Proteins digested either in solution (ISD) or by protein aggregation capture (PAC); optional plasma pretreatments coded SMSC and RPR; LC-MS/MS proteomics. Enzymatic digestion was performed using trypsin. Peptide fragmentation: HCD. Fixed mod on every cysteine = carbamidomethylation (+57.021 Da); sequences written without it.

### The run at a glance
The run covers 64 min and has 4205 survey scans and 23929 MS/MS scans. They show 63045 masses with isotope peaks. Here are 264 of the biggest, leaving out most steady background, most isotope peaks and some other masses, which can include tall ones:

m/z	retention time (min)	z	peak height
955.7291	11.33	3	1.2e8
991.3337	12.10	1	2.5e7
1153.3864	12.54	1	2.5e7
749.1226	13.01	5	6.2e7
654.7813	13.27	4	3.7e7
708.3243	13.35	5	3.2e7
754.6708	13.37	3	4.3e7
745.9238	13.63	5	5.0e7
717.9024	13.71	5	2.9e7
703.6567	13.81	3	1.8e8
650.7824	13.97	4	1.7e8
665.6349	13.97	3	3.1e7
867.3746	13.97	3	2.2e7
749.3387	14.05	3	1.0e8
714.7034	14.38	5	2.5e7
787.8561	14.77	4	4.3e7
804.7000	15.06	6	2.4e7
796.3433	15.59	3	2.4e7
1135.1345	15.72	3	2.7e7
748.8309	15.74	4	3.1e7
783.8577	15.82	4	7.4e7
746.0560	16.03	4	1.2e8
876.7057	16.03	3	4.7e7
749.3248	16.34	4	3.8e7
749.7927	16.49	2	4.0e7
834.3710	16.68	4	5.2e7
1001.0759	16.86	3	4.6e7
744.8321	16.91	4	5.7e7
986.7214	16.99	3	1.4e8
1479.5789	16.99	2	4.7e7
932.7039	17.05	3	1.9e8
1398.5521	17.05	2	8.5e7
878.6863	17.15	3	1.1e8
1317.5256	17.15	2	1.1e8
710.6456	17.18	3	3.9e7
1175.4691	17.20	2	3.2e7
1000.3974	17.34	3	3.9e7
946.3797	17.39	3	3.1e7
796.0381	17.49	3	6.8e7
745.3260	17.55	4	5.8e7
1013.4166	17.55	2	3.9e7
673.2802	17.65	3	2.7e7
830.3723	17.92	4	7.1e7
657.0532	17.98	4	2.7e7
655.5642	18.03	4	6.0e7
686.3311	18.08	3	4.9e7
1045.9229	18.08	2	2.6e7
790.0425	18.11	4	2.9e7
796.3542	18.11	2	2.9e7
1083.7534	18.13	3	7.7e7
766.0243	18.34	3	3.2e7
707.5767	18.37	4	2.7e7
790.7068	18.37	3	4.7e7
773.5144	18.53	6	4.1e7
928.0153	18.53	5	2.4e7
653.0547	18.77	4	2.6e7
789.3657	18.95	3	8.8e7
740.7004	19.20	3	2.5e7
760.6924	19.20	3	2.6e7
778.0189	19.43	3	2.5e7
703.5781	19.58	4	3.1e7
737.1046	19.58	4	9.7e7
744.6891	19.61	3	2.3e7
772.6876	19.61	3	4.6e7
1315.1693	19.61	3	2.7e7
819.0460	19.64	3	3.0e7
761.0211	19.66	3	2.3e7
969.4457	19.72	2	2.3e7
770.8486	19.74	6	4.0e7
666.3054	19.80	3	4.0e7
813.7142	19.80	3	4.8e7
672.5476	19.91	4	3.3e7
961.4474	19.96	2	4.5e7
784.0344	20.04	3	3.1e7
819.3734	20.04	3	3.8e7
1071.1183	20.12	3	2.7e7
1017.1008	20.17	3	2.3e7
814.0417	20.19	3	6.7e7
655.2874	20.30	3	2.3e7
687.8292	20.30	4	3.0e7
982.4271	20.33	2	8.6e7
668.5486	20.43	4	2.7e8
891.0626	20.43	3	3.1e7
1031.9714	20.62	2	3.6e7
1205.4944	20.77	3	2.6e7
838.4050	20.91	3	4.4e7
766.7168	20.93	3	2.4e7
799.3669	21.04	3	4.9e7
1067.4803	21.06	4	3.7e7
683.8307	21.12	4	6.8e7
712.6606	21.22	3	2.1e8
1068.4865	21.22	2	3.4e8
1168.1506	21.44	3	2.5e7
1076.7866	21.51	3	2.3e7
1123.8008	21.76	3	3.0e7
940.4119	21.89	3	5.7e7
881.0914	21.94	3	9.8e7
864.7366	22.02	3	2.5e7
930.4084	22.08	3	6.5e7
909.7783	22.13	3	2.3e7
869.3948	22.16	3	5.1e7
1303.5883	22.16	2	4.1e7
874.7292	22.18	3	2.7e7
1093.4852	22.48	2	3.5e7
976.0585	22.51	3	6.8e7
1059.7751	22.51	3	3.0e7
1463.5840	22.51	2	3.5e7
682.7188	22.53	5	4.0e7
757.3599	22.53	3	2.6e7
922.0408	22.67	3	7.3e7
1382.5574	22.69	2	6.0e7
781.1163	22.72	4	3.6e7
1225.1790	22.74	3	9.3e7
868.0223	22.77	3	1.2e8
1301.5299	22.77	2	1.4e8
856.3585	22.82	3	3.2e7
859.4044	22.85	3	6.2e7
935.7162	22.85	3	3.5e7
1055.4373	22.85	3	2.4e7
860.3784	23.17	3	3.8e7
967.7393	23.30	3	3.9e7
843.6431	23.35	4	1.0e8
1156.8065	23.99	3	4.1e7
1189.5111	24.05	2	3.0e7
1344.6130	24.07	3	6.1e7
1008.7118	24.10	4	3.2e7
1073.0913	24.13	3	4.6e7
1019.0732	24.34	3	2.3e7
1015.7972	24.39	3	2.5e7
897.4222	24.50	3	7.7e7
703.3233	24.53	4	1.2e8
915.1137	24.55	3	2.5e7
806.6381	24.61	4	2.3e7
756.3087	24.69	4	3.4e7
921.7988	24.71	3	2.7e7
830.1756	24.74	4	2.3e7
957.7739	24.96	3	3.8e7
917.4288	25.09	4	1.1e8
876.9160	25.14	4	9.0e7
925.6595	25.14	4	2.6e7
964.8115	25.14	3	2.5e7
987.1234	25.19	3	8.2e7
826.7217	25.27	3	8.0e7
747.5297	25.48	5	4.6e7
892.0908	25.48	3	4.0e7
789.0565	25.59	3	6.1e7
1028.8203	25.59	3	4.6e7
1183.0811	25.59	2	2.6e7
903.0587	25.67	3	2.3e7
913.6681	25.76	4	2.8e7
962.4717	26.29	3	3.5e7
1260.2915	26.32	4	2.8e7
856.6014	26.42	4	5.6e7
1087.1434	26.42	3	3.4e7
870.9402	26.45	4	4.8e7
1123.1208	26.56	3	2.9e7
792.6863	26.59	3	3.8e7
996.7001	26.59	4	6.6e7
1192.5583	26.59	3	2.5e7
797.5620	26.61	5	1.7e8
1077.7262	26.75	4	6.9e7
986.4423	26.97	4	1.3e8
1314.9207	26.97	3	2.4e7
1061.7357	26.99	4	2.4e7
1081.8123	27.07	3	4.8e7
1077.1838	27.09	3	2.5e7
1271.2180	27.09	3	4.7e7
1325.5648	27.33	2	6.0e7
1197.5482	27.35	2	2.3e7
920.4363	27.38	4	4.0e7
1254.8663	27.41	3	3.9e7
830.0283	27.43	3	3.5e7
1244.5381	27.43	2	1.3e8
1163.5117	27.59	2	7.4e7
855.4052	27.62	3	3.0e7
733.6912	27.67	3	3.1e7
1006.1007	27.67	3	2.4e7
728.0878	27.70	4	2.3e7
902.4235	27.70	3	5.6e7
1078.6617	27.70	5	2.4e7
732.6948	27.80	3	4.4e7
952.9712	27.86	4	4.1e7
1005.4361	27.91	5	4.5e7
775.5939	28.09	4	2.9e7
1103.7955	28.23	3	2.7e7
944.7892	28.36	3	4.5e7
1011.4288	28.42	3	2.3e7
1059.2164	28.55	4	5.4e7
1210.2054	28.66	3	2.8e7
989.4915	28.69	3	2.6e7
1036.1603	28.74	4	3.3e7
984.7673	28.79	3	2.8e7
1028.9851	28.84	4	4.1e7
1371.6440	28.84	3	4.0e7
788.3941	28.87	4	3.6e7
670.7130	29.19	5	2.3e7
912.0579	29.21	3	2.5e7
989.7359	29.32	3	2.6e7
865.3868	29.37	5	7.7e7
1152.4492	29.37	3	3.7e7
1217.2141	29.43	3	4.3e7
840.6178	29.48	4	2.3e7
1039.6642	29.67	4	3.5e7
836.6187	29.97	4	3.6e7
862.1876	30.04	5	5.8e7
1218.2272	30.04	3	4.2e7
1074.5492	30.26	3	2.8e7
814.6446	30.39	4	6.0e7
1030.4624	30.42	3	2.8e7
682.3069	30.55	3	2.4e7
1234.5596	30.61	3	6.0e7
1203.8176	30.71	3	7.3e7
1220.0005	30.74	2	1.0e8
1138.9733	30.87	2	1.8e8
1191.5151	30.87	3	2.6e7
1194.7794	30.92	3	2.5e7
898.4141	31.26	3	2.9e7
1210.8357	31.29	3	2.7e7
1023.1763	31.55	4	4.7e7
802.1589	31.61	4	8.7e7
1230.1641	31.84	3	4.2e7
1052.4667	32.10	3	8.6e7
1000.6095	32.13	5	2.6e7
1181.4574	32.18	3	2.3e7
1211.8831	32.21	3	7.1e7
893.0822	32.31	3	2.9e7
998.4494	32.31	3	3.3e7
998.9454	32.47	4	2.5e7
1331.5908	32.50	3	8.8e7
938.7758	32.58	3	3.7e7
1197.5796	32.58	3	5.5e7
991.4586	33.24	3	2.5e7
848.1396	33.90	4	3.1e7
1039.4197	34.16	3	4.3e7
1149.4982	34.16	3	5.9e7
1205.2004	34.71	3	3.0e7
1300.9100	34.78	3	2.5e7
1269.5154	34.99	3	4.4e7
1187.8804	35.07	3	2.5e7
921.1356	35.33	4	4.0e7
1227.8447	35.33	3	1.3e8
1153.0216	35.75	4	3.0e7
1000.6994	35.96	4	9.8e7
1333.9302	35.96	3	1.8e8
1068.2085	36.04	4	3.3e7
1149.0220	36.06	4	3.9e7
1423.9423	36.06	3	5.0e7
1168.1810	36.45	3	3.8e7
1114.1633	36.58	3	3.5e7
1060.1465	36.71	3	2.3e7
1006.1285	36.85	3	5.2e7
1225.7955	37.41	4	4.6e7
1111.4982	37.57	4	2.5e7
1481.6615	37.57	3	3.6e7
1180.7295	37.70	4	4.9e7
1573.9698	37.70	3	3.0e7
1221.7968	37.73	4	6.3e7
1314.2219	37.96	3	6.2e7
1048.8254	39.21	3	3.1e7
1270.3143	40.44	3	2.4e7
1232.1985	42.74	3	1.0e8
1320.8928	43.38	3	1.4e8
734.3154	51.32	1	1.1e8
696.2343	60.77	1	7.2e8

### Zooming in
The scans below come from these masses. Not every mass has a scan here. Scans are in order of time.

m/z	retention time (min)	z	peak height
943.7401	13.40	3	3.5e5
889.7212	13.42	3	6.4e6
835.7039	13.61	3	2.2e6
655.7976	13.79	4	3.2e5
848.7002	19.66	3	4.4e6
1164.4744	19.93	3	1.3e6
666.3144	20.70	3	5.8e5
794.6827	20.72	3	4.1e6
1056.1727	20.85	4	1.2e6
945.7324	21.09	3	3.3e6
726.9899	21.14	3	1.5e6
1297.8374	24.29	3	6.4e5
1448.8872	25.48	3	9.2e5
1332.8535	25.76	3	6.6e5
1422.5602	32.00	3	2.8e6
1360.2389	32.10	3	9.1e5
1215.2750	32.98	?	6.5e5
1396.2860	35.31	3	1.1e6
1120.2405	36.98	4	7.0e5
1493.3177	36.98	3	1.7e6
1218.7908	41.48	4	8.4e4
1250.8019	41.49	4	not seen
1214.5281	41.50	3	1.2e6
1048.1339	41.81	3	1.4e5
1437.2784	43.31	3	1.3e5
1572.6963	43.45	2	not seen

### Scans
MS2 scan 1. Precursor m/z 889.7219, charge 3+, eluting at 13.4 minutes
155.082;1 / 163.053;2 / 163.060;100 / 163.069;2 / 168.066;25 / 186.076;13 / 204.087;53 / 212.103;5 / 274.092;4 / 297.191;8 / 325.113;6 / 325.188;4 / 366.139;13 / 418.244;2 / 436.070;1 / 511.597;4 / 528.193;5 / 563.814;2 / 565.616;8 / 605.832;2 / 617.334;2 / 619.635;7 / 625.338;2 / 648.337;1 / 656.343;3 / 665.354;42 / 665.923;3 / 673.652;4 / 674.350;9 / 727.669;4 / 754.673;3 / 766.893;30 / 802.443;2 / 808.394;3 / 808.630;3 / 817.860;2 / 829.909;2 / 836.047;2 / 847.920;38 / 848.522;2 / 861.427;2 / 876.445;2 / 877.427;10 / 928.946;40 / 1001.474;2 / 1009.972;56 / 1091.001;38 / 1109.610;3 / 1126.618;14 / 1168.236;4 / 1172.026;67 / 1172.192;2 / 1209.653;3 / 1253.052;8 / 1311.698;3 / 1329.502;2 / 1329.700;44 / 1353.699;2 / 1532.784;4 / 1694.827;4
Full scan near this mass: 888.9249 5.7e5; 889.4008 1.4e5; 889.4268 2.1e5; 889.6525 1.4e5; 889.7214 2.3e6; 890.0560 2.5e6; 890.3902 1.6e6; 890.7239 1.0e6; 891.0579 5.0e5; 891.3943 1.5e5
Interpreted peaks: y6 (674.350), y7 (802.443), b2 (155.082), b3 (212.103), b4 (325.188), y6-H2O (656.343), a4 (297.191), ox HexNAc-2H2O (168.066), ox HexNAc-H2O (186.076), ox HexNAc (204.087), ox HexHexNAc (366.139), Y2 3+ (511.597), ox Hex2HexNAc (528.193), Y0 2+ (563.814), Y3 3+ (565.616), Y4 3+ (619.635), Y1 2+ (665.354), Y5 3+ (673.652), Y2 2+ (766.893), Y3 2+ (847.920), Y4 2+ (928.946), Y5 2+ (1009.972), Y0 (1126.618), Y1 (1329.700), Y2 (1532.784), Y3 (1694.827)
Peptide matches:
1) GPGIKPN[Glycan:HexNAc2Hex7]QTSK | 90%

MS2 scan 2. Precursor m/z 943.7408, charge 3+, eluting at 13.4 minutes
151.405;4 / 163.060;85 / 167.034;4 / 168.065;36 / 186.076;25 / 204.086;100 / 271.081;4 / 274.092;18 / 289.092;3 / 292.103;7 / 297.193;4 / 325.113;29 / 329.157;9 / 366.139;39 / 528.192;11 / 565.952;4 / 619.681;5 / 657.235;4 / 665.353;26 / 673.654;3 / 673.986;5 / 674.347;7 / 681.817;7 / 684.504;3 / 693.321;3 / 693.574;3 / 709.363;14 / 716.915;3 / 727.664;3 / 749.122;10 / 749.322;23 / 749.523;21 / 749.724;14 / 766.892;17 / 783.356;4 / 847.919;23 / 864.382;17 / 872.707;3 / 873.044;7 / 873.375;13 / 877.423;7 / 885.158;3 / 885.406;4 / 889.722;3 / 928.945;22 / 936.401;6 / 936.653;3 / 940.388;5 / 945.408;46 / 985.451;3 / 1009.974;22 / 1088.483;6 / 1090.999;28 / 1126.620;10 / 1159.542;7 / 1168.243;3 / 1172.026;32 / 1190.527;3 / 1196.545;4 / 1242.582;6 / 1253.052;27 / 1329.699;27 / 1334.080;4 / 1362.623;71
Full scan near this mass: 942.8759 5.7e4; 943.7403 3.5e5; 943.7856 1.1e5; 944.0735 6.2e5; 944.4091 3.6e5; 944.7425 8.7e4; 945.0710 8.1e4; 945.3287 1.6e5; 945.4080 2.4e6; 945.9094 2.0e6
Interpreted peaks: -
Peptide matches: unidentified

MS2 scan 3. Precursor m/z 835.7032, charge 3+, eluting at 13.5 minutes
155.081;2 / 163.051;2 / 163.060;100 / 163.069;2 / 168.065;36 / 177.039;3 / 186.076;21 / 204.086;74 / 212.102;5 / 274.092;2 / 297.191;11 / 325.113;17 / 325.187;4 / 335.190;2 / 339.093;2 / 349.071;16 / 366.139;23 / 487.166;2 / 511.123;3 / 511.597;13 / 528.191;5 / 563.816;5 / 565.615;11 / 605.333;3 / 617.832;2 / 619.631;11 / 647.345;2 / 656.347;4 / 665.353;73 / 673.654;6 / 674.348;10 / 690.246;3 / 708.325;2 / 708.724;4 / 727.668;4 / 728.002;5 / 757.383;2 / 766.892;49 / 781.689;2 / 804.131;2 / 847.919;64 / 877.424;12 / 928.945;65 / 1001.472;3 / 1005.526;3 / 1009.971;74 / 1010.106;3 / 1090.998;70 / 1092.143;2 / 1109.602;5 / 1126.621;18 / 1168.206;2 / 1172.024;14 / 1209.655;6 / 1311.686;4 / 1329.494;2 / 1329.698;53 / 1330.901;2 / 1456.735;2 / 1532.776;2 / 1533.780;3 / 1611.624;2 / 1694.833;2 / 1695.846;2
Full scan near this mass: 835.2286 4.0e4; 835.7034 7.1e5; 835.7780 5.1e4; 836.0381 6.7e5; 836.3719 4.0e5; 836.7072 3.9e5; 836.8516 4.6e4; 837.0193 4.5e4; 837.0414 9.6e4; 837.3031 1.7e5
Interpreted peaks: y3 (335.190), y6 (674.348), b2 (155.081), b3 (212.102), b4 (325.187), y6-H2O (656.347), b7-NH3 (647.345), a4 (297.191), ox HexNAc-2H2O (168.065), ox HexNAc-H2O (186.076), ox HexNAc (204.086), ox HexHexNAc (366.139), Y2 3+ (511.597), ox Hex2HexNAc (528.191), Y0 2+ (563.816), Y3 3+ (565.615), Y4 3+ (619.631), Y1 2+ (665.353), Y5 3+ (673.654), Y2 2+ (766.892), Y3 2+ (847.919), Y4 2+ (928.945), Y5 2+ (1009.971), Y0 (1126.621), Y1 (1329.698), Y2 (1532.776), Y3 (1694.833), Y2 M+1 (1533.780), Y3 M+1 (1695.846)
Peptide matches:
1) GPGIKPN[Glycan:HexNAc2Hex6]QTSK | 90%

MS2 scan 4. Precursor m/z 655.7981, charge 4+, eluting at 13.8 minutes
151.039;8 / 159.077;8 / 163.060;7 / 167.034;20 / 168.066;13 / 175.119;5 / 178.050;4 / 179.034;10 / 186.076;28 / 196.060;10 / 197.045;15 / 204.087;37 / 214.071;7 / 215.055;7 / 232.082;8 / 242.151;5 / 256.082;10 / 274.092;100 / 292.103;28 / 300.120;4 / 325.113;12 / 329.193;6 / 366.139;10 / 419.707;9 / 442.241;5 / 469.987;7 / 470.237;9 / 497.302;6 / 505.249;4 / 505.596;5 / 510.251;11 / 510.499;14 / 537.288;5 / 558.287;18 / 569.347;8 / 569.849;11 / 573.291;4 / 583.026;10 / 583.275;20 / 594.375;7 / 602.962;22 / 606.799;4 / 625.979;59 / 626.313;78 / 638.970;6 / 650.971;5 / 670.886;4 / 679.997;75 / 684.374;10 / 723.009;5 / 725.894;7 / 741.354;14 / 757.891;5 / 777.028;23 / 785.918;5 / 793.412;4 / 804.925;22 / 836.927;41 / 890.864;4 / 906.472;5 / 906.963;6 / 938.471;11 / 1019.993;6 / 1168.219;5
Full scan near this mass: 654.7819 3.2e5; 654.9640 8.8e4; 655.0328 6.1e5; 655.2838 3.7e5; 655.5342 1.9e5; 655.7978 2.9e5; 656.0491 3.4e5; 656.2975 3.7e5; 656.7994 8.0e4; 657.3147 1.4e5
Interpreted peaks: y1 (175.119), y5 (594.375), y10 2+ (569.347), y12 2+ (684.374), y13 2+ (757.891), y13 3+ (505.596), y14 2+ (793.412), b2 (159.077), y13-CH4SO 2+ (725.894), b14-NH3 2+ (741.354), ox HexNAc-2H2O (168.066), ox HexNAc-H2O (186.076), ox HexNAc (204.087), ox NeuAc-H2O (274.092), ox NeuAc (292.103), ox HexHexNAc (366.139), Y0 3+ (558.287), Y1 3+ (625.979), Y0 2+ (836.927), Y1 2+ (938.471), Y1 3+ M+1 (626.313)
Peptide matches:
1) SAM[Oxidation]DDTGTKRPPKPR and O-linked sugar of composition HexNAc1Hex1NeuAc2 (+947.323 Da), position not fixed by the fragments | 90%

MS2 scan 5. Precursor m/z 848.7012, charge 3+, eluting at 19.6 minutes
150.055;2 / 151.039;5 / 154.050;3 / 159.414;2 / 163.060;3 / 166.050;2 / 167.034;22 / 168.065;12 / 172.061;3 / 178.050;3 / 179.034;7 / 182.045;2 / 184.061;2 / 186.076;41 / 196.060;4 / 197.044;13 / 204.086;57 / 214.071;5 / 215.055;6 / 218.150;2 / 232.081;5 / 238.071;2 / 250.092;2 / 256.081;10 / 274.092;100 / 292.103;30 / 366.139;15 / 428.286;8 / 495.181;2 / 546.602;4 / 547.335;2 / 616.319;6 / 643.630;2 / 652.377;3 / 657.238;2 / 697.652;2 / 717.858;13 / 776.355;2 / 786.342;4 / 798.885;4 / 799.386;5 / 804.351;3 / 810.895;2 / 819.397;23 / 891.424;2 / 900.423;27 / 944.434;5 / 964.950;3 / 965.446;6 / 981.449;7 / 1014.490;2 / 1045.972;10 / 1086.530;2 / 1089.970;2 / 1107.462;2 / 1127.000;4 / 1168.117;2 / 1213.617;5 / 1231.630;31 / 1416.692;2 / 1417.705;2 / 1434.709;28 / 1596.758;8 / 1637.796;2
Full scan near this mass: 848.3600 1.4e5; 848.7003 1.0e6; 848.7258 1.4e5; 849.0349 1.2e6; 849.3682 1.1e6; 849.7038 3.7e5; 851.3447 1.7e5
Interpreted peaks: -
Peptide matches: unidentified

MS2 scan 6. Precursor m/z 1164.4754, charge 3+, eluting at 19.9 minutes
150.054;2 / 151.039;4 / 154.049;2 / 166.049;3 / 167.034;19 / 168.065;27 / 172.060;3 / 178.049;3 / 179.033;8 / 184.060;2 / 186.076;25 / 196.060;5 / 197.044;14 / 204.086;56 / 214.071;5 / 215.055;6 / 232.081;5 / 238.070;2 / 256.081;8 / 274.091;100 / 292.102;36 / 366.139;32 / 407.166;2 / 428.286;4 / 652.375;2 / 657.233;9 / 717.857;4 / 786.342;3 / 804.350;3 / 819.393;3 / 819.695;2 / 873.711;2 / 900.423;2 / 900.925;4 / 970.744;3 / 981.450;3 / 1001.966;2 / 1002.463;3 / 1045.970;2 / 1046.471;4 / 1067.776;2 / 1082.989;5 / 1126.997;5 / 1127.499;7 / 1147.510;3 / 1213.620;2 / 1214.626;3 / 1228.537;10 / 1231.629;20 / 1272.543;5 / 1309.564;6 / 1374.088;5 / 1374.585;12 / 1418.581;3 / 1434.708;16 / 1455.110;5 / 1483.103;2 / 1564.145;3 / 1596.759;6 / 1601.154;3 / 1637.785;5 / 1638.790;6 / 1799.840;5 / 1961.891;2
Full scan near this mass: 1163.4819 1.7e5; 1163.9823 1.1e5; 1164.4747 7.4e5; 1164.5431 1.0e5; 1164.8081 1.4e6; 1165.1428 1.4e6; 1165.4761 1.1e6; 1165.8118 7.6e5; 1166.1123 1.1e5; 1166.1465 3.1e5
Interpreted peaks: -
Peptide matches: no peptide assigned

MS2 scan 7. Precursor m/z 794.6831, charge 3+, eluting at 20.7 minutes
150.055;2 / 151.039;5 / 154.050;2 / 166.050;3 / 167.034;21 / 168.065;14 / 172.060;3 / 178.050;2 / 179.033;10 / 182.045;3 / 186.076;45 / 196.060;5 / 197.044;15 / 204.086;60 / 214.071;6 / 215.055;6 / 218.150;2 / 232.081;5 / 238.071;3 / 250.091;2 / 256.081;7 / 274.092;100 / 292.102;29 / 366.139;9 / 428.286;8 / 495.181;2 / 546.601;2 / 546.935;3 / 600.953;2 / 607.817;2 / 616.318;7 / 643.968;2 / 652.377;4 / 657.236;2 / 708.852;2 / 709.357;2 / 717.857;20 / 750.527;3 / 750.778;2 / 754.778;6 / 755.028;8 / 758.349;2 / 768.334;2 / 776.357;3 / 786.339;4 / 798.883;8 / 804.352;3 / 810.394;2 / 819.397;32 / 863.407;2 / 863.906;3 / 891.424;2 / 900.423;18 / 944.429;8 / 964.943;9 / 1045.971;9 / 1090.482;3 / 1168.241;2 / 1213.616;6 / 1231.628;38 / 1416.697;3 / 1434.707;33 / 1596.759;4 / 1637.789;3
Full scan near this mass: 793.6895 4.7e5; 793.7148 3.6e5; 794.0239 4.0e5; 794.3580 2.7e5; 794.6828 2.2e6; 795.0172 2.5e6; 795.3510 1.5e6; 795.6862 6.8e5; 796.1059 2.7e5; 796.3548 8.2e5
Interpreted peaks: -
Peptide matches: no confident match

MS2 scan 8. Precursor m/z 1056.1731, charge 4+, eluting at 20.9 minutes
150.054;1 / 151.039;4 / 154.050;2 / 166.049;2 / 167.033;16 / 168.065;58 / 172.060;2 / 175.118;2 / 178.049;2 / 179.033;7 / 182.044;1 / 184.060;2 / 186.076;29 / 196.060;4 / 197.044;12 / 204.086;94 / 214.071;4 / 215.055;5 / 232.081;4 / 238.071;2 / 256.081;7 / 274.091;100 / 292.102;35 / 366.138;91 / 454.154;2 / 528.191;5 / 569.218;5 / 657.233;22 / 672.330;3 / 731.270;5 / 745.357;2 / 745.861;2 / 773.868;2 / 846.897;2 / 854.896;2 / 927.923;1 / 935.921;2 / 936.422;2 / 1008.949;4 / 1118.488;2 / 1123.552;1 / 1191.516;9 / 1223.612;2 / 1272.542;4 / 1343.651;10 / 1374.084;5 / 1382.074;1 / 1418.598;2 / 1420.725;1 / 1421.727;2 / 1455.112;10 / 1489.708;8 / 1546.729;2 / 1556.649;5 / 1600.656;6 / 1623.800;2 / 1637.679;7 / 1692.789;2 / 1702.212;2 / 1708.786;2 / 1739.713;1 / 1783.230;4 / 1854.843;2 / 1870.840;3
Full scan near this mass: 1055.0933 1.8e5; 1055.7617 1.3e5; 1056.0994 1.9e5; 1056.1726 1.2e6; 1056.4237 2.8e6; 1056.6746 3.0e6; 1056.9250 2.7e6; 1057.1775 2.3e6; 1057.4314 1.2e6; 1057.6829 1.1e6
Interpreted peaks: -
Peptide matches: unidentified

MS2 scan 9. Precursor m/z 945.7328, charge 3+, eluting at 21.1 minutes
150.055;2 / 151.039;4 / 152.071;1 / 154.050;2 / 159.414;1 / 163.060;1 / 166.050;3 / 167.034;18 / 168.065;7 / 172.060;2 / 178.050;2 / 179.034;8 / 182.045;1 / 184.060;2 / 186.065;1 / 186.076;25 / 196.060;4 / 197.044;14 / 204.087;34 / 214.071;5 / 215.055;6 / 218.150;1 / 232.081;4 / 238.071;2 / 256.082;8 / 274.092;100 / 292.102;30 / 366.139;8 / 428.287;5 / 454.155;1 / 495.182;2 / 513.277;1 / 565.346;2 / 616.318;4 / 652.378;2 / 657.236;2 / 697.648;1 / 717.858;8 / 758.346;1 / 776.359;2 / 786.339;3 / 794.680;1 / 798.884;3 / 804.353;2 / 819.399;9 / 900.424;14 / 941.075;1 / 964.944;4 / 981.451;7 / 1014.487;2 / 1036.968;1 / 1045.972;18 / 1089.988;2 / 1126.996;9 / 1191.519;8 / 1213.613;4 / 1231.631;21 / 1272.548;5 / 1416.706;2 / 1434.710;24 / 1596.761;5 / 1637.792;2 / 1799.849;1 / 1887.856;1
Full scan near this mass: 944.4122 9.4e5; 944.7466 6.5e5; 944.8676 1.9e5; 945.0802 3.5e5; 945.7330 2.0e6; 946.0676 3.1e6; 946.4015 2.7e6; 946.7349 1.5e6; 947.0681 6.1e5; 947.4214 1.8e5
Interpreted peaks: y2 (218.150), y4 (428.287), y5 (565.346), y6 (652.378), b7 (804.353), b9 (1014.487), b7-H2O (786.339), a7 (776.359), ox HexNAc-2H2O (168.065), ox HexNAc-H2O (186.076), ox HexNAc (204.087), ox NeuAc-H2O (274.092), ox NeuAc (292.102), ox HexHexNAc (366.139), Y0 2+ (616.318), ox HexHexNAcNeuAc (657.236), Y1 2+ (717.858), Y0 (1231.631), Y1 (1434.710)
Peptide matches:
1) EYSTVSHPIAK with O-linked sugar of composition HexNAc2Hex2NeuAc3 (+1603.551 Da) (unlocalised) | 90%

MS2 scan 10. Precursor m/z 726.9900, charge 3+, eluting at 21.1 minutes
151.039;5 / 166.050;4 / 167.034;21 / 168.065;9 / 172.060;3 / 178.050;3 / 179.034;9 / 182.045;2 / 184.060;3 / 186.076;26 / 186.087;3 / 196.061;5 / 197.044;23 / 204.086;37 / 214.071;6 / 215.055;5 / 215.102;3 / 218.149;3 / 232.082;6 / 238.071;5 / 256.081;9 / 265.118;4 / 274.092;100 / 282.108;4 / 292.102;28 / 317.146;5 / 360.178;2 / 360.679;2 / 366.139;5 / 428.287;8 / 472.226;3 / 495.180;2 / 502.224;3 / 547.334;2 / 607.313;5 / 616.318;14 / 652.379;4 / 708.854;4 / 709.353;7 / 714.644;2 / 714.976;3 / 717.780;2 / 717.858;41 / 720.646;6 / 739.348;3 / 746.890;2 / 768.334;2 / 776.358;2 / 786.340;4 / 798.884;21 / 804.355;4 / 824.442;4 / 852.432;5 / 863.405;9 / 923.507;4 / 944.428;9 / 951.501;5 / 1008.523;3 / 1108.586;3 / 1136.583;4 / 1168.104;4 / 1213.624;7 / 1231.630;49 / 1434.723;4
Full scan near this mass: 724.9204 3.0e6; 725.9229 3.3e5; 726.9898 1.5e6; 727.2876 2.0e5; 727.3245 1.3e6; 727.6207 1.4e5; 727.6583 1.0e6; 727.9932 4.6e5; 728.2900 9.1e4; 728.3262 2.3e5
Interpreted peaks: -
Peptide matches: unknown

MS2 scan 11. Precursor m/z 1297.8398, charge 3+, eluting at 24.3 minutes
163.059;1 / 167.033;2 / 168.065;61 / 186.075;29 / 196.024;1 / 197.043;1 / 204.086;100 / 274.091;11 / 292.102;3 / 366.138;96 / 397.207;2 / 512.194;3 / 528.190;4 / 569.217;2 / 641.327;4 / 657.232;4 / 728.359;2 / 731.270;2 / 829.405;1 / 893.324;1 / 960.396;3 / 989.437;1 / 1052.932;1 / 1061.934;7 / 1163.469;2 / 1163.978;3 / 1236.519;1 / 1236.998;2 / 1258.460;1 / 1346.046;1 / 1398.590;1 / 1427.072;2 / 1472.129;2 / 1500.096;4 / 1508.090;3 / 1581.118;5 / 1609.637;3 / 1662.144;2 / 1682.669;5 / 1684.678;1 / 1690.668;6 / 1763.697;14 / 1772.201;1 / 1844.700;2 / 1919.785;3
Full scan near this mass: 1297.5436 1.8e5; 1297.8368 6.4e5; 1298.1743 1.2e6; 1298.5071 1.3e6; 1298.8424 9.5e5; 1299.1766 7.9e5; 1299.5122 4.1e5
Interpreted peaks: y3 (397.207), y5 (641.327), y6 (728.359), y7 (829.405), y8 (989.437), y14-H2O (1690.668), ox HexNAc-2H2O (168.065), ox HexNAc-H2O (186.075), ox HexNAc (204.086), ox HexHexNAc (366.138), ox HexHexNAcFuc (512.194), ox Hex2HexNAc (528.190), Y0 2+ (960.396), Y1 2+ (1061.934), Y2 2+ (1163.469), Y0 (1919.785), Y2 2+ M+1 (1163.978)
Peptide matches:
1) NPCTSEQNCTSPFSYK plus an N-glycan near 1972 Da; its composition is open | 90%

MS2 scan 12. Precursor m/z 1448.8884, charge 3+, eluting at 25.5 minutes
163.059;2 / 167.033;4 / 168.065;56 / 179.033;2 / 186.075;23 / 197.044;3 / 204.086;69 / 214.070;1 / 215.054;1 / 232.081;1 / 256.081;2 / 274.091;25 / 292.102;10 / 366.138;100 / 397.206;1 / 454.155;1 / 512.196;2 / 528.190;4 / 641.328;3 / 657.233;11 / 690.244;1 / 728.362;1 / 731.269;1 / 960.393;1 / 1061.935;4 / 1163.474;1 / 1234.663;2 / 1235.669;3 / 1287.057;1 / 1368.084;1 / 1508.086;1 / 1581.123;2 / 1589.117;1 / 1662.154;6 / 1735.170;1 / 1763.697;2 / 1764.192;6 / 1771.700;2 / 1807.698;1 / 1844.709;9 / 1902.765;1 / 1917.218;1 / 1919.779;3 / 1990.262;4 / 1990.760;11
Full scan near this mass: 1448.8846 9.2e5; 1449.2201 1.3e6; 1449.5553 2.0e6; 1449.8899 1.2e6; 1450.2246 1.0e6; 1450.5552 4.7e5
Interpreted peaks: y3 (397.206), y5 (641.328), y6 (728.362), ox HexNAc-2H2O (168.065), ox HexNAc-H2O (186.075), ox HexNAc (204.086), ox NeuAc-H2O (274.091), ox NeuAc (292.102), ox HexHexNAc (366.138), ox HexHexNAcFuc (512.196), ox Hex2HexNAc (528.190), ox HexHexNAcNeuAc (657.233), Y0 2+ (960.393), Y1 2+ (1061.935), Y2 2+ (1163.474), Y0 (1919.779)
Peptide matches:
1) NPCTSEQN[Glycan:HexNAc5Hex6Fuc1NeuAc1]CTSPFSYK | 90%

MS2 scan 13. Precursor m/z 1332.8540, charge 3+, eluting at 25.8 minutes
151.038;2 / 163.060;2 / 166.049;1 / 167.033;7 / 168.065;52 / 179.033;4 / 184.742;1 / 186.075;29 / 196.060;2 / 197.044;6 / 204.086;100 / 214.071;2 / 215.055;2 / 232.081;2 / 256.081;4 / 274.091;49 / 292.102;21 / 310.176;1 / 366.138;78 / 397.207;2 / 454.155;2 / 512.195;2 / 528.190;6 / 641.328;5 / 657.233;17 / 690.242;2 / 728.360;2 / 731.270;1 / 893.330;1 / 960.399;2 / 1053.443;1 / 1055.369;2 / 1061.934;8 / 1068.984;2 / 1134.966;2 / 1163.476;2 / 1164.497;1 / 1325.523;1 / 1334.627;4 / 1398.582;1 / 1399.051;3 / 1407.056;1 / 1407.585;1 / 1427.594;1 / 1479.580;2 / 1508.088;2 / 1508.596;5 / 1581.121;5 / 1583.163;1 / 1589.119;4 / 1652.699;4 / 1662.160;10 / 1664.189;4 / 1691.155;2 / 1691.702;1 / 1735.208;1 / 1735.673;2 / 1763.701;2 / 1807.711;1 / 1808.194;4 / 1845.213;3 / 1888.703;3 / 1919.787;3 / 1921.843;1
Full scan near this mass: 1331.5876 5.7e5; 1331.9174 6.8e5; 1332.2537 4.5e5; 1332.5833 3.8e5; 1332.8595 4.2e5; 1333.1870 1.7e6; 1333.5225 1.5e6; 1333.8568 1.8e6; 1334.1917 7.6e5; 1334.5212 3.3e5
Interpreted peaks: y2 (310.176), y3 (397.207), y5 (641.328), y6 (728.360), ox HexNAc-2H2O (168.065), ox HexNAc-H2O (186.075), ox HexNAc (204.086), ox HexHexNAc (366.138), ox HexHexNAcFuc (512.195), ox Hex2HexNAc (528.190), Y0 2+ (960.399), Y1 2+ (1061.934), Y1+Fuc 2+ (1134.966), Y2 2+ (1163.476), Y4 2+ (1325.523), Y0 (1919.787)
Peptide matches:
1) NPCTSEQNCTSPFSYK plus an N-glycan near 2077 Da; its composition is open | 90%

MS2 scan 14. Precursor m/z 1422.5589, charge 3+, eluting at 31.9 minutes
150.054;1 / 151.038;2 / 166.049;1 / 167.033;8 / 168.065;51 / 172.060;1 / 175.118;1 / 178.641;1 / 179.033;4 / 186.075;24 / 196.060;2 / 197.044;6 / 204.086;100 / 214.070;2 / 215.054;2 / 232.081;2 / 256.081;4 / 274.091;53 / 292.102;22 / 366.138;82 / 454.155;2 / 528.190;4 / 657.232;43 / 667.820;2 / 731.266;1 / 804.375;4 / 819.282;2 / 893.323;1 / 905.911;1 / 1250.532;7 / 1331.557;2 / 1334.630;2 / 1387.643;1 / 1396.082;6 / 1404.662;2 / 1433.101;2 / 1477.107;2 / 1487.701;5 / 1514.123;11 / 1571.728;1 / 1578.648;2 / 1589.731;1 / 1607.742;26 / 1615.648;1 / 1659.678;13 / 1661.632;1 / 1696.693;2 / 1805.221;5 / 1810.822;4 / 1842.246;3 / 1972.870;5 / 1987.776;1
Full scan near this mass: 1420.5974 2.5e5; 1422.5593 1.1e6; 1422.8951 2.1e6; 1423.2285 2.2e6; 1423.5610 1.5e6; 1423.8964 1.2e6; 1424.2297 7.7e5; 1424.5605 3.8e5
Interpreted peaks: -
Peptide matches: no reliable match

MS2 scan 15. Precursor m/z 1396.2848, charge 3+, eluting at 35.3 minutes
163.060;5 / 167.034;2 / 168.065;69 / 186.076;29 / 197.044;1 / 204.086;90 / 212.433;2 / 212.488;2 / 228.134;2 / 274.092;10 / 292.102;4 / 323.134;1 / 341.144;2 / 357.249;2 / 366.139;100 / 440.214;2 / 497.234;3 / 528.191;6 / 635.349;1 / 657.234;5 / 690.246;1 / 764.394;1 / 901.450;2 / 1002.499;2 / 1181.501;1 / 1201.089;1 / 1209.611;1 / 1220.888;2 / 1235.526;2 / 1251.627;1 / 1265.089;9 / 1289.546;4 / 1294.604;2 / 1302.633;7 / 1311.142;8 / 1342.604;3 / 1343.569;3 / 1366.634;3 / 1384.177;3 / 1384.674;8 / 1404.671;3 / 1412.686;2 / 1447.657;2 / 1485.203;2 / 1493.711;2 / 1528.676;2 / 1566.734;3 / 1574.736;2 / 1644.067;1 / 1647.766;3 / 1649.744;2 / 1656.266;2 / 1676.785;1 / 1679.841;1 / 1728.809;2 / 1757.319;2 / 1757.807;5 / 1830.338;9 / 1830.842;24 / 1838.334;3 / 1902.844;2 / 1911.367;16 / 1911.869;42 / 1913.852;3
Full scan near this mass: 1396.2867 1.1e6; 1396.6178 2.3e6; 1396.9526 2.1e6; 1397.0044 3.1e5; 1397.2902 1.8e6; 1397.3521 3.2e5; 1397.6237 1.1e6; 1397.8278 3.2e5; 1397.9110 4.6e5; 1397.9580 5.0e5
Interpreted peaks: y5 (635.349), y6 (764.394), y7 (901.450), y8 (1002.499), y12-NH3 (1384.674), b3-NH3 (341.144), b4-NH3 (440.214), b5-NH3 (497.234), ox HexNAc-2H2O (168.065), ox HexNAc-H2O (186.076), ox HexNAc (204.086), ox HexHexNAc (366.139), ox Hex2HexNAc (528.191), Y0 2+ (1209.611), Y1 2+ (1311.142), Y1+Fuc 2+ (1384.177), Y2 2+ (1412.686), Y3 2+ (1493.711), Y4 2+ (1574.736), int QV (228.134)
Peptide matches:
1) QTQVGIVQYGENVTHEFNLNK plus an N-glycan near 1769 Da; its composition is open | 90%

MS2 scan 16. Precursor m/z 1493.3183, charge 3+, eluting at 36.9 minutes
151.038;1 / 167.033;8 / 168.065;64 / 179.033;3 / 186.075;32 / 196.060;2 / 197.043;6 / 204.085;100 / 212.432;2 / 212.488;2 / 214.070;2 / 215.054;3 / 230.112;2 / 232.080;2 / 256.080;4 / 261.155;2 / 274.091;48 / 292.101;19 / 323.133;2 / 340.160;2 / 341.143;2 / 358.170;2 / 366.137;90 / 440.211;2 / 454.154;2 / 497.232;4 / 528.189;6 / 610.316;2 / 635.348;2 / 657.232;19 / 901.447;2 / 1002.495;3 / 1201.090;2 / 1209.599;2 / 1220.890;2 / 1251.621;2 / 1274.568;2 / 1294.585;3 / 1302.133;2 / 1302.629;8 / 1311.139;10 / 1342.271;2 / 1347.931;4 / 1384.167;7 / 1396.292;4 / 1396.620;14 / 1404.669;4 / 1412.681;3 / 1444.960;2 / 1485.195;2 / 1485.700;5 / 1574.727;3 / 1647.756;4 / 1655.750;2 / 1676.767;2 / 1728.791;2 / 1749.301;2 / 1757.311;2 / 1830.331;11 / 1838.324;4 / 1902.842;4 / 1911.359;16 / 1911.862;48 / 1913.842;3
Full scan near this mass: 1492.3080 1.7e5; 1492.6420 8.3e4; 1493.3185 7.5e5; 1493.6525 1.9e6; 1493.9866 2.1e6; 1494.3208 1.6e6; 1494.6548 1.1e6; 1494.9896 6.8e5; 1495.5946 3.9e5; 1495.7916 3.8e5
Interpreted peaks: y2 (261.155), y5 (635.348), y7 (901.447), y8 (1002.495), b2 (230.112), b3 (358.170), b3-H2O (340.160), b3-NH3 (341.143), b4-NH3 (440.211), b5-NH3 (497.232), b6-NH3 (610.316), ox HexNAc-2H2O (168.065), ox HexNAc-H2O (186.075), ox HexNAc (204.085), ox NeuAc-H2O (274.091), ox NeuAc (292.101), ox HexHexNAc (366.137), ox Hex2HexNAc (528.189), ox HexHexNAcNeuAc (657.232), Y0 2+ (1209.599), Y1 2+ (1311.139), Y1+Fuc 2+ (1384.167), Y2 2+ (1412.681), Y2+Fuc 2+ (1485.700), Y4 2+ (1574.727), Y5 2+ (1655.750)
Peptide matches:
1) QTQVGIVQYGEN[Glycan:HexNAc4Hex5Fuc1NeuAc1]VTHEFNLNK | 90%

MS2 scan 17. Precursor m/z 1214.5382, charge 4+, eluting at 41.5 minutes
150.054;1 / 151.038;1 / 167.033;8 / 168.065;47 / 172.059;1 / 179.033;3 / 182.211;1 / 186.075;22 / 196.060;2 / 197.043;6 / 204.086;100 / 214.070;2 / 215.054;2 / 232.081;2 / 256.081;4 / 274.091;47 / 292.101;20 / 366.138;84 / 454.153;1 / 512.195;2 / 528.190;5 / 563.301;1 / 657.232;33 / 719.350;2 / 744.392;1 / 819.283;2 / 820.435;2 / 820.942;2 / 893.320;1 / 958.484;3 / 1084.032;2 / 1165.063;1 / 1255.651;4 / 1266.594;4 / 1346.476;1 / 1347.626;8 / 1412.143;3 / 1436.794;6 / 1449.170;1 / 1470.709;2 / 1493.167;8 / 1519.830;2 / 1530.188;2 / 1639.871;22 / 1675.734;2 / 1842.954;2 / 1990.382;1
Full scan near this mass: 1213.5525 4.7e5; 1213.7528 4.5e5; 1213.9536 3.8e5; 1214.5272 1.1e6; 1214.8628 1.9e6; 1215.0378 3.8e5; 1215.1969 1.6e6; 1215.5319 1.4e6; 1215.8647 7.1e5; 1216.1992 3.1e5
Interpreted peaks: -
Peptide matches: not identified

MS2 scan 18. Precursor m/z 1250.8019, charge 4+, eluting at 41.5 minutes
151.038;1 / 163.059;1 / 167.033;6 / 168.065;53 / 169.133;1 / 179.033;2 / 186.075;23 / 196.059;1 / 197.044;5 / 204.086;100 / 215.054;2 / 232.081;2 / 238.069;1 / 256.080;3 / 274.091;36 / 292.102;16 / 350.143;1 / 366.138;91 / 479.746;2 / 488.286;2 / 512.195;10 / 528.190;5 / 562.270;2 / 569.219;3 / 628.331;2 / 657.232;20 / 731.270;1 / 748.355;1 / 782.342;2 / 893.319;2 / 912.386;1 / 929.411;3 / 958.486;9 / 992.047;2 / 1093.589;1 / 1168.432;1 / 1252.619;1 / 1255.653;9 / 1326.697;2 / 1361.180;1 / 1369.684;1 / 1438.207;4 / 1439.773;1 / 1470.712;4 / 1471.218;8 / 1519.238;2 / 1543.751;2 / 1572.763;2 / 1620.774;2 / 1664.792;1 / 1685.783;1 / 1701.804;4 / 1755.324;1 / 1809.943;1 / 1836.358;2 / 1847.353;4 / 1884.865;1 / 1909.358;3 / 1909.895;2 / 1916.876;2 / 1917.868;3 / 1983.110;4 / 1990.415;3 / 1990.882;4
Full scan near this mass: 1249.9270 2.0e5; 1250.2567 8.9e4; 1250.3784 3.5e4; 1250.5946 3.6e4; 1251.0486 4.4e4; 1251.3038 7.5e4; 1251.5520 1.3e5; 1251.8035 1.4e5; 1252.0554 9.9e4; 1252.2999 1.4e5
Interpreted peaks: y5 (562.270), y6 (748.355), y8 (958.486), y8 2+ (479.746), y11 (1255.653), y11 2+ (628.331), y12 (1326.697), y13 (1439.773), b7 (782.342), b8 (929.411), b8-NH3 (912.386), ox HexNAc-2H2O (168.065), ox HexNAc-H2O (186.075), ox HexNAc (204.086), ox NeuAc-H2O (274.091), ox NeuAc (292.102), ox HexHexNAc (366.138), ox HexHexNAcFuc (512.195), ox Hex2HexNAc (528.190), ox HexHexNAcNeuAc (657.232), Y1 2+ (1470.712), Y1+Fuc 2+ (1543.751), Y1 2+ M+1 (1471.218)
Peptide matches:
1) NPNNDQVFPN[Glycan:HexNAc5Hex5Fuc1NeuAc1]GTLAPSIPIWGGSWR | 90%

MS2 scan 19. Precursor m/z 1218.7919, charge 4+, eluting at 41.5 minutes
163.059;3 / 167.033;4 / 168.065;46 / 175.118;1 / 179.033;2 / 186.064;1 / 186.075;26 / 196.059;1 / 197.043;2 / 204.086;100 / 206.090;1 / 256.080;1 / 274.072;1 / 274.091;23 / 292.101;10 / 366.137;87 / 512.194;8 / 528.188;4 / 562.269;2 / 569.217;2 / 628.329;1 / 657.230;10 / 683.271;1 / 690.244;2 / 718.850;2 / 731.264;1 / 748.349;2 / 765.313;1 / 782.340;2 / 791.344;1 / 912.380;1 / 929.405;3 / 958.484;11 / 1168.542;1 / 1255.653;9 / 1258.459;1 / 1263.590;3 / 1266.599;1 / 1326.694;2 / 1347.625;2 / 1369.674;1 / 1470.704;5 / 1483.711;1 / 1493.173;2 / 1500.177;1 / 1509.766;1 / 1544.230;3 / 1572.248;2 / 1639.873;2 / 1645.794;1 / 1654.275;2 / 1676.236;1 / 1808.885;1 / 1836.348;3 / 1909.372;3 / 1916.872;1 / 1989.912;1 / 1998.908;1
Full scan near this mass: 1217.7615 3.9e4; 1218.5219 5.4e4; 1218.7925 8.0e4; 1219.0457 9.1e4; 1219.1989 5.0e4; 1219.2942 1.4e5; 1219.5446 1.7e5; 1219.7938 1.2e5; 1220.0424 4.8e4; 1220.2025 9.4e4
Interpreted peaks: y1 (175.118), y5 (562.269), y6 (748.349), y8 (958.484), y11 (1255.653), y11 2+ (628.329), y12 (1326.694), b6 (683.271), b7 (782.340), b8 (929.405), b7-NH3 (765.313), b8-NH3 (912.380), ox HexNAc-2H2O (168.065), ox HexNAc-H2O (186.075), ox HexNAc (204.086), ox HexHexNAc (366.137), ox HexHexNAcFuc (512.194), ox Hex2HexNAc (528.188), Y1 2+ (1470.704), Y2 2+ (1572.248)
Peptide matches:
1) NPNNDQVFPNGTLAPSIPIWGGSWR carrying about 2134 Da of N-glycan of unsettled composition, taking the precursor as the M+1 isotope peak | 90%

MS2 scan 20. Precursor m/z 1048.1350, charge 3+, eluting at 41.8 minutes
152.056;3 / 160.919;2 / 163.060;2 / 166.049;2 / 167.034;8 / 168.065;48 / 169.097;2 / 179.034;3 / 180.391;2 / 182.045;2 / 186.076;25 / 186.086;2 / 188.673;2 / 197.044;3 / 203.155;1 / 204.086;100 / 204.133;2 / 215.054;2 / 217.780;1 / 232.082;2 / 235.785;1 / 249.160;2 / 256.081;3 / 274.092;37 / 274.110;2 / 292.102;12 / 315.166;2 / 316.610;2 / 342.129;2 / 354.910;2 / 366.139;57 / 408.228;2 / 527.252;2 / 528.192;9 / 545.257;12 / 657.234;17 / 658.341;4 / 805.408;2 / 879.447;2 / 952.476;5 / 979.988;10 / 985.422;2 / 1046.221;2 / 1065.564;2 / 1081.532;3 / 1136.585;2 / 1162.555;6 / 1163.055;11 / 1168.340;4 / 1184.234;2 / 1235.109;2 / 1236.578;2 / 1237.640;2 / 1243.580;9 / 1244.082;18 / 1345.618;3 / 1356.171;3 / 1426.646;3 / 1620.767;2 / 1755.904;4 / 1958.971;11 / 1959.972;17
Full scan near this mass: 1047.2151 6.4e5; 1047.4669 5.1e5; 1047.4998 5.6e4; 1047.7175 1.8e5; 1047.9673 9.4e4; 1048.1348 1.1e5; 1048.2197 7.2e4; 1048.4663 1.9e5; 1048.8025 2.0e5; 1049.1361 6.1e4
Interpreted peaks: y2 (204.133), y5 (545.257), y6 (658.341), y7 (805.408), y8 (952.476), y9 (1065.564), y10 (1136.585), y11 (1237.640), y3-H2O (315.166), y5-H2O (527.252), b10-NH3 (1081.532), a2 (249.160), ox HexNAc-2H2O (168.065), ox HexNAc-H2O (186.076), ox HexNAc (204.086), ox NeuAc-H2O (274.092), ox NeuAc (292.102), ox HexHexNAc (366.139), ox Hex2HexNAc (528.192), ox HexHexNAcNeuAc (657.234), Y1 2+ (979.988), Y3 2+ (1162.555), Y4 2+ (1243.580), Y0 (1755.904), Y1 (1958.971), int NA (186.086), int PDE (342.129), int IFF (408.228), Y3 2+ M+1 (1163.055), Y4 2+ M+1 (1244.082), Y1 M+1 (1959.972)
Peptide matches:
1) YLGN[Glycan:HexNAc3Hex3NeuAc1]ATAIFFLPDEGK | 90%

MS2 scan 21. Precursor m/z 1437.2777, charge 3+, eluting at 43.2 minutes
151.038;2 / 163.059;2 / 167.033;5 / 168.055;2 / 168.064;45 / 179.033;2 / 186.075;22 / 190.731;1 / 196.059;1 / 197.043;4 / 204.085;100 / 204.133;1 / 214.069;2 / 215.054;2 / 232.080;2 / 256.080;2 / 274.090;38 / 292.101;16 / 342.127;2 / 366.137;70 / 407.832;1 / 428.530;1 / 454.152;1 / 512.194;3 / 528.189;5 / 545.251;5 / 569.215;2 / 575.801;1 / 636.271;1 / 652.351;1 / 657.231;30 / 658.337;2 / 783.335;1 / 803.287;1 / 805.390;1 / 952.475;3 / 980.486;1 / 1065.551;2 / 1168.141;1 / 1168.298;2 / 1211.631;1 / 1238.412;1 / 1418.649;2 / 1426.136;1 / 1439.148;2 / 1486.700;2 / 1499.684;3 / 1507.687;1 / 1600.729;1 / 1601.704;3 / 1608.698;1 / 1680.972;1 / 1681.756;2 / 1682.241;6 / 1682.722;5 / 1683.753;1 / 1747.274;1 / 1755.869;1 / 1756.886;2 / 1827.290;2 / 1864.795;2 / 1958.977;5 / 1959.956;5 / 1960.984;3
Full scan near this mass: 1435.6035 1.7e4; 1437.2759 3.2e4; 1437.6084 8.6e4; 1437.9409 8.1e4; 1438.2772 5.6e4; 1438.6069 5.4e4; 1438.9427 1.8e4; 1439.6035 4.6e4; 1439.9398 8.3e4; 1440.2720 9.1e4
Interpreted peaks: y2 (204.133), y5 (545.251), y6 (658.337), y8 (952.475), y9 (1065.551), b11 (1211.631), ox HexNAc-2H2O (168.064), ox HexNAc-H2O (186.075), ox HexNAc (204.085), ox NeuAc-H2O (274.090), ox NeuAc (292.101), ox HexHexNAc (366.137), ox HexHexNAcFuc (512.194), ox Hex2HexNAc (528.189), ox HexHexNAcNeuAc (657.231), Y0 (1755.869), Y1 (1958.977), int PDE (342.127), Y0 M+1 (1756.886)
Peptide matches:
1) YLGN[Glycan:HexNAc5Hex5Fuc1NeuAc2]ATAIFFLPDEGK | 90%

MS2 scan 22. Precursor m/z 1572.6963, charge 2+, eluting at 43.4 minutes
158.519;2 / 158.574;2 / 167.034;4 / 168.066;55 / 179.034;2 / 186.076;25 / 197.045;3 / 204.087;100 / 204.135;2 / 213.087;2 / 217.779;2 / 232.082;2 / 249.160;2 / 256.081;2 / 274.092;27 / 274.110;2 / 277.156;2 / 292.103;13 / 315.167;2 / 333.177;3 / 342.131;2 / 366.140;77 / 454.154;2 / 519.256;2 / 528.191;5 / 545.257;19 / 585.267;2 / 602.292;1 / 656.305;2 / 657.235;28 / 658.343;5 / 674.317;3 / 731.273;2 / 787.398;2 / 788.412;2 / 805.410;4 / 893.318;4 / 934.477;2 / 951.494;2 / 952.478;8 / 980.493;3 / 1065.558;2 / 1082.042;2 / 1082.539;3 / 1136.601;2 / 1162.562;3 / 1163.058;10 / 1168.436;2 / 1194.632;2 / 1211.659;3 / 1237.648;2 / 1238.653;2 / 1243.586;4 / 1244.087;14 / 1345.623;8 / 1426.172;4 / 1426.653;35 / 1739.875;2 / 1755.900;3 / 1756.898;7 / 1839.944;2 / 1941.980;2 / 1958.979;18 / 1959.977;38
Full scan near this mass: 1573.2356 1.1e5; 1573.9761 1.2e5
Interpreted peaks: y2 (204.135), y3 (333.177), y5 (545.257), y6 (658.343), y7 (805.410), y8 (952.478), y9 (1065.558), y10 (1136.601), y11 (1237.648), b2 (277.156), b5 (519.256), b9 (951.494), b11 (1211.659), y3-H2O (315.167), y15-NH3 2+ (788.412), b6-H2O (602.292), b7-NH3 (674.317), b8-NH3 (787.398), b9-NH3 (934.477), b11-NH3 (1194.632), a2 (249.160), ox HexNAc-2H2O (168.066), ox HexNAc-H2O (186.076), ox HexNAc (204.087), ox NeuAc-H2O (274.092), ox NeuAc (292.103), ox HexHexNAc (366.140), ox Hex2HexNAc (528.191), ox HexHexNAcNeuAc (657.235), Y3 2+ (1162.562), Y4 2+ (1243.586), Y0 (1755.900), Y1 (1958.979), int PD (213.087), int PDE (342.131), Y3 2+ M+1 (1163.058), y11 M+1 (1238.653), Y4 2+ M+1 (1244.087), Y0 M+1 (1756.898), Y1 M+1 (1959.977)
Peptide matches:
1) YLGN[Glycan:HexNAc3Hex3NeuAc1]ATAIFFLPDEGK selected as M+2 | 90%

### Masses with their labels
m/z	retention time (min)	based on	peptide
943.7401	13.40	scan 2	unknown
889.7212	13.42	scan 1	GPGIKPN[Glycan:HexNAc2Hex7]QTSK
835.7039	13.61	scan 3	GPGIKPN[Glycan:HexNAc2Hex6]QTSK
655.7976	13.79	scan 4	SAM[Oxidation]DDTGTKRPPKPR with O-linked sugar of composition HexNAc1Hex1NeuAc2 (+947.323 Da); the site is not settled
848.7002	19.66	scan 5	unknown
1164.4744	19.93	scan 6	unknown
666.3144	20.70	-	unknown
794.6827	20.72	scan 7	unknown
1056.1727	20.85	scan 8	unknown
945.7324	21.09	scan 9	EYSTVSHPIAK with O-linked sugar of composition HexNAc2Hex2NeuAc3 (+1603.551 Da); the site is not settled
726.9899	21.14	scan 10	unknown
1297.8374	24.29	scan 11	NPCTSEQNCTSPFSYK carrying about 1972 Da of N-glycan of unsettled composition
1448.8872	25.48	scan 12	NPCTSEQN[Glycan:HexNAc5Hex6Fuc1NeuAc1]CTSPFSYK
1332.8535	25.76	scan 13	NPCTSEQNCTSPFSYK, glycosylated (about 2077 Da of glycan, composition uncertain)
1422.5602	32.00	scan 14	unknown
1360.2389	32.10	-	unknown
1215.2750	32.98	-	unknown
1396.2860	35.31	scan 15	QTQVGIVQYGENVTHEFNLNK plus an N-glycan near 1769 Da; its composition is open
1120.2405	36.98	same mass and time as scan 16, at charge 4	QTQVGIVQYGEN[Glycan:HexNAc4Hex5Fuc1NeuAc1]VTHEFNLNK
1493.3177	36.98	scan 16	QTQVGIVQYGEN[Glycan:HexNAc4Hex5Fuc1NeuAc1]VTHEFNLNK
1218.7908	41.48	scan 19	NPNNDQVFPNGTLAPSIPIWGGSWR plus an N-glycan near 2134 Da; its composition is open, taking the precursor as the M+1 isotope peak
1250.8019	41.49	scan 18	NPNNDQVFPN[Glycan:HexNAc5Hex5Fuc1NeuAc1]GTLAPSIPIWGGSWR
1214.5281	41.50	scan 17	unknown
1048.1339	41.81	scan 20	YLGN[Glycan:HexNAc3Hex3NeuAc1]ATAIFFLPDEGK
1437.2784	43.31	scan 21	YLGN[Glycan:HexNAc5Hex5Fuc1NeuAc2]ATAIFFLPDEGK
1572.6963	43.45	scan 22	YLGN[Glycan:HexNAc3Hex3NeuAc1]ATAIFFLPDEGK selected as M+2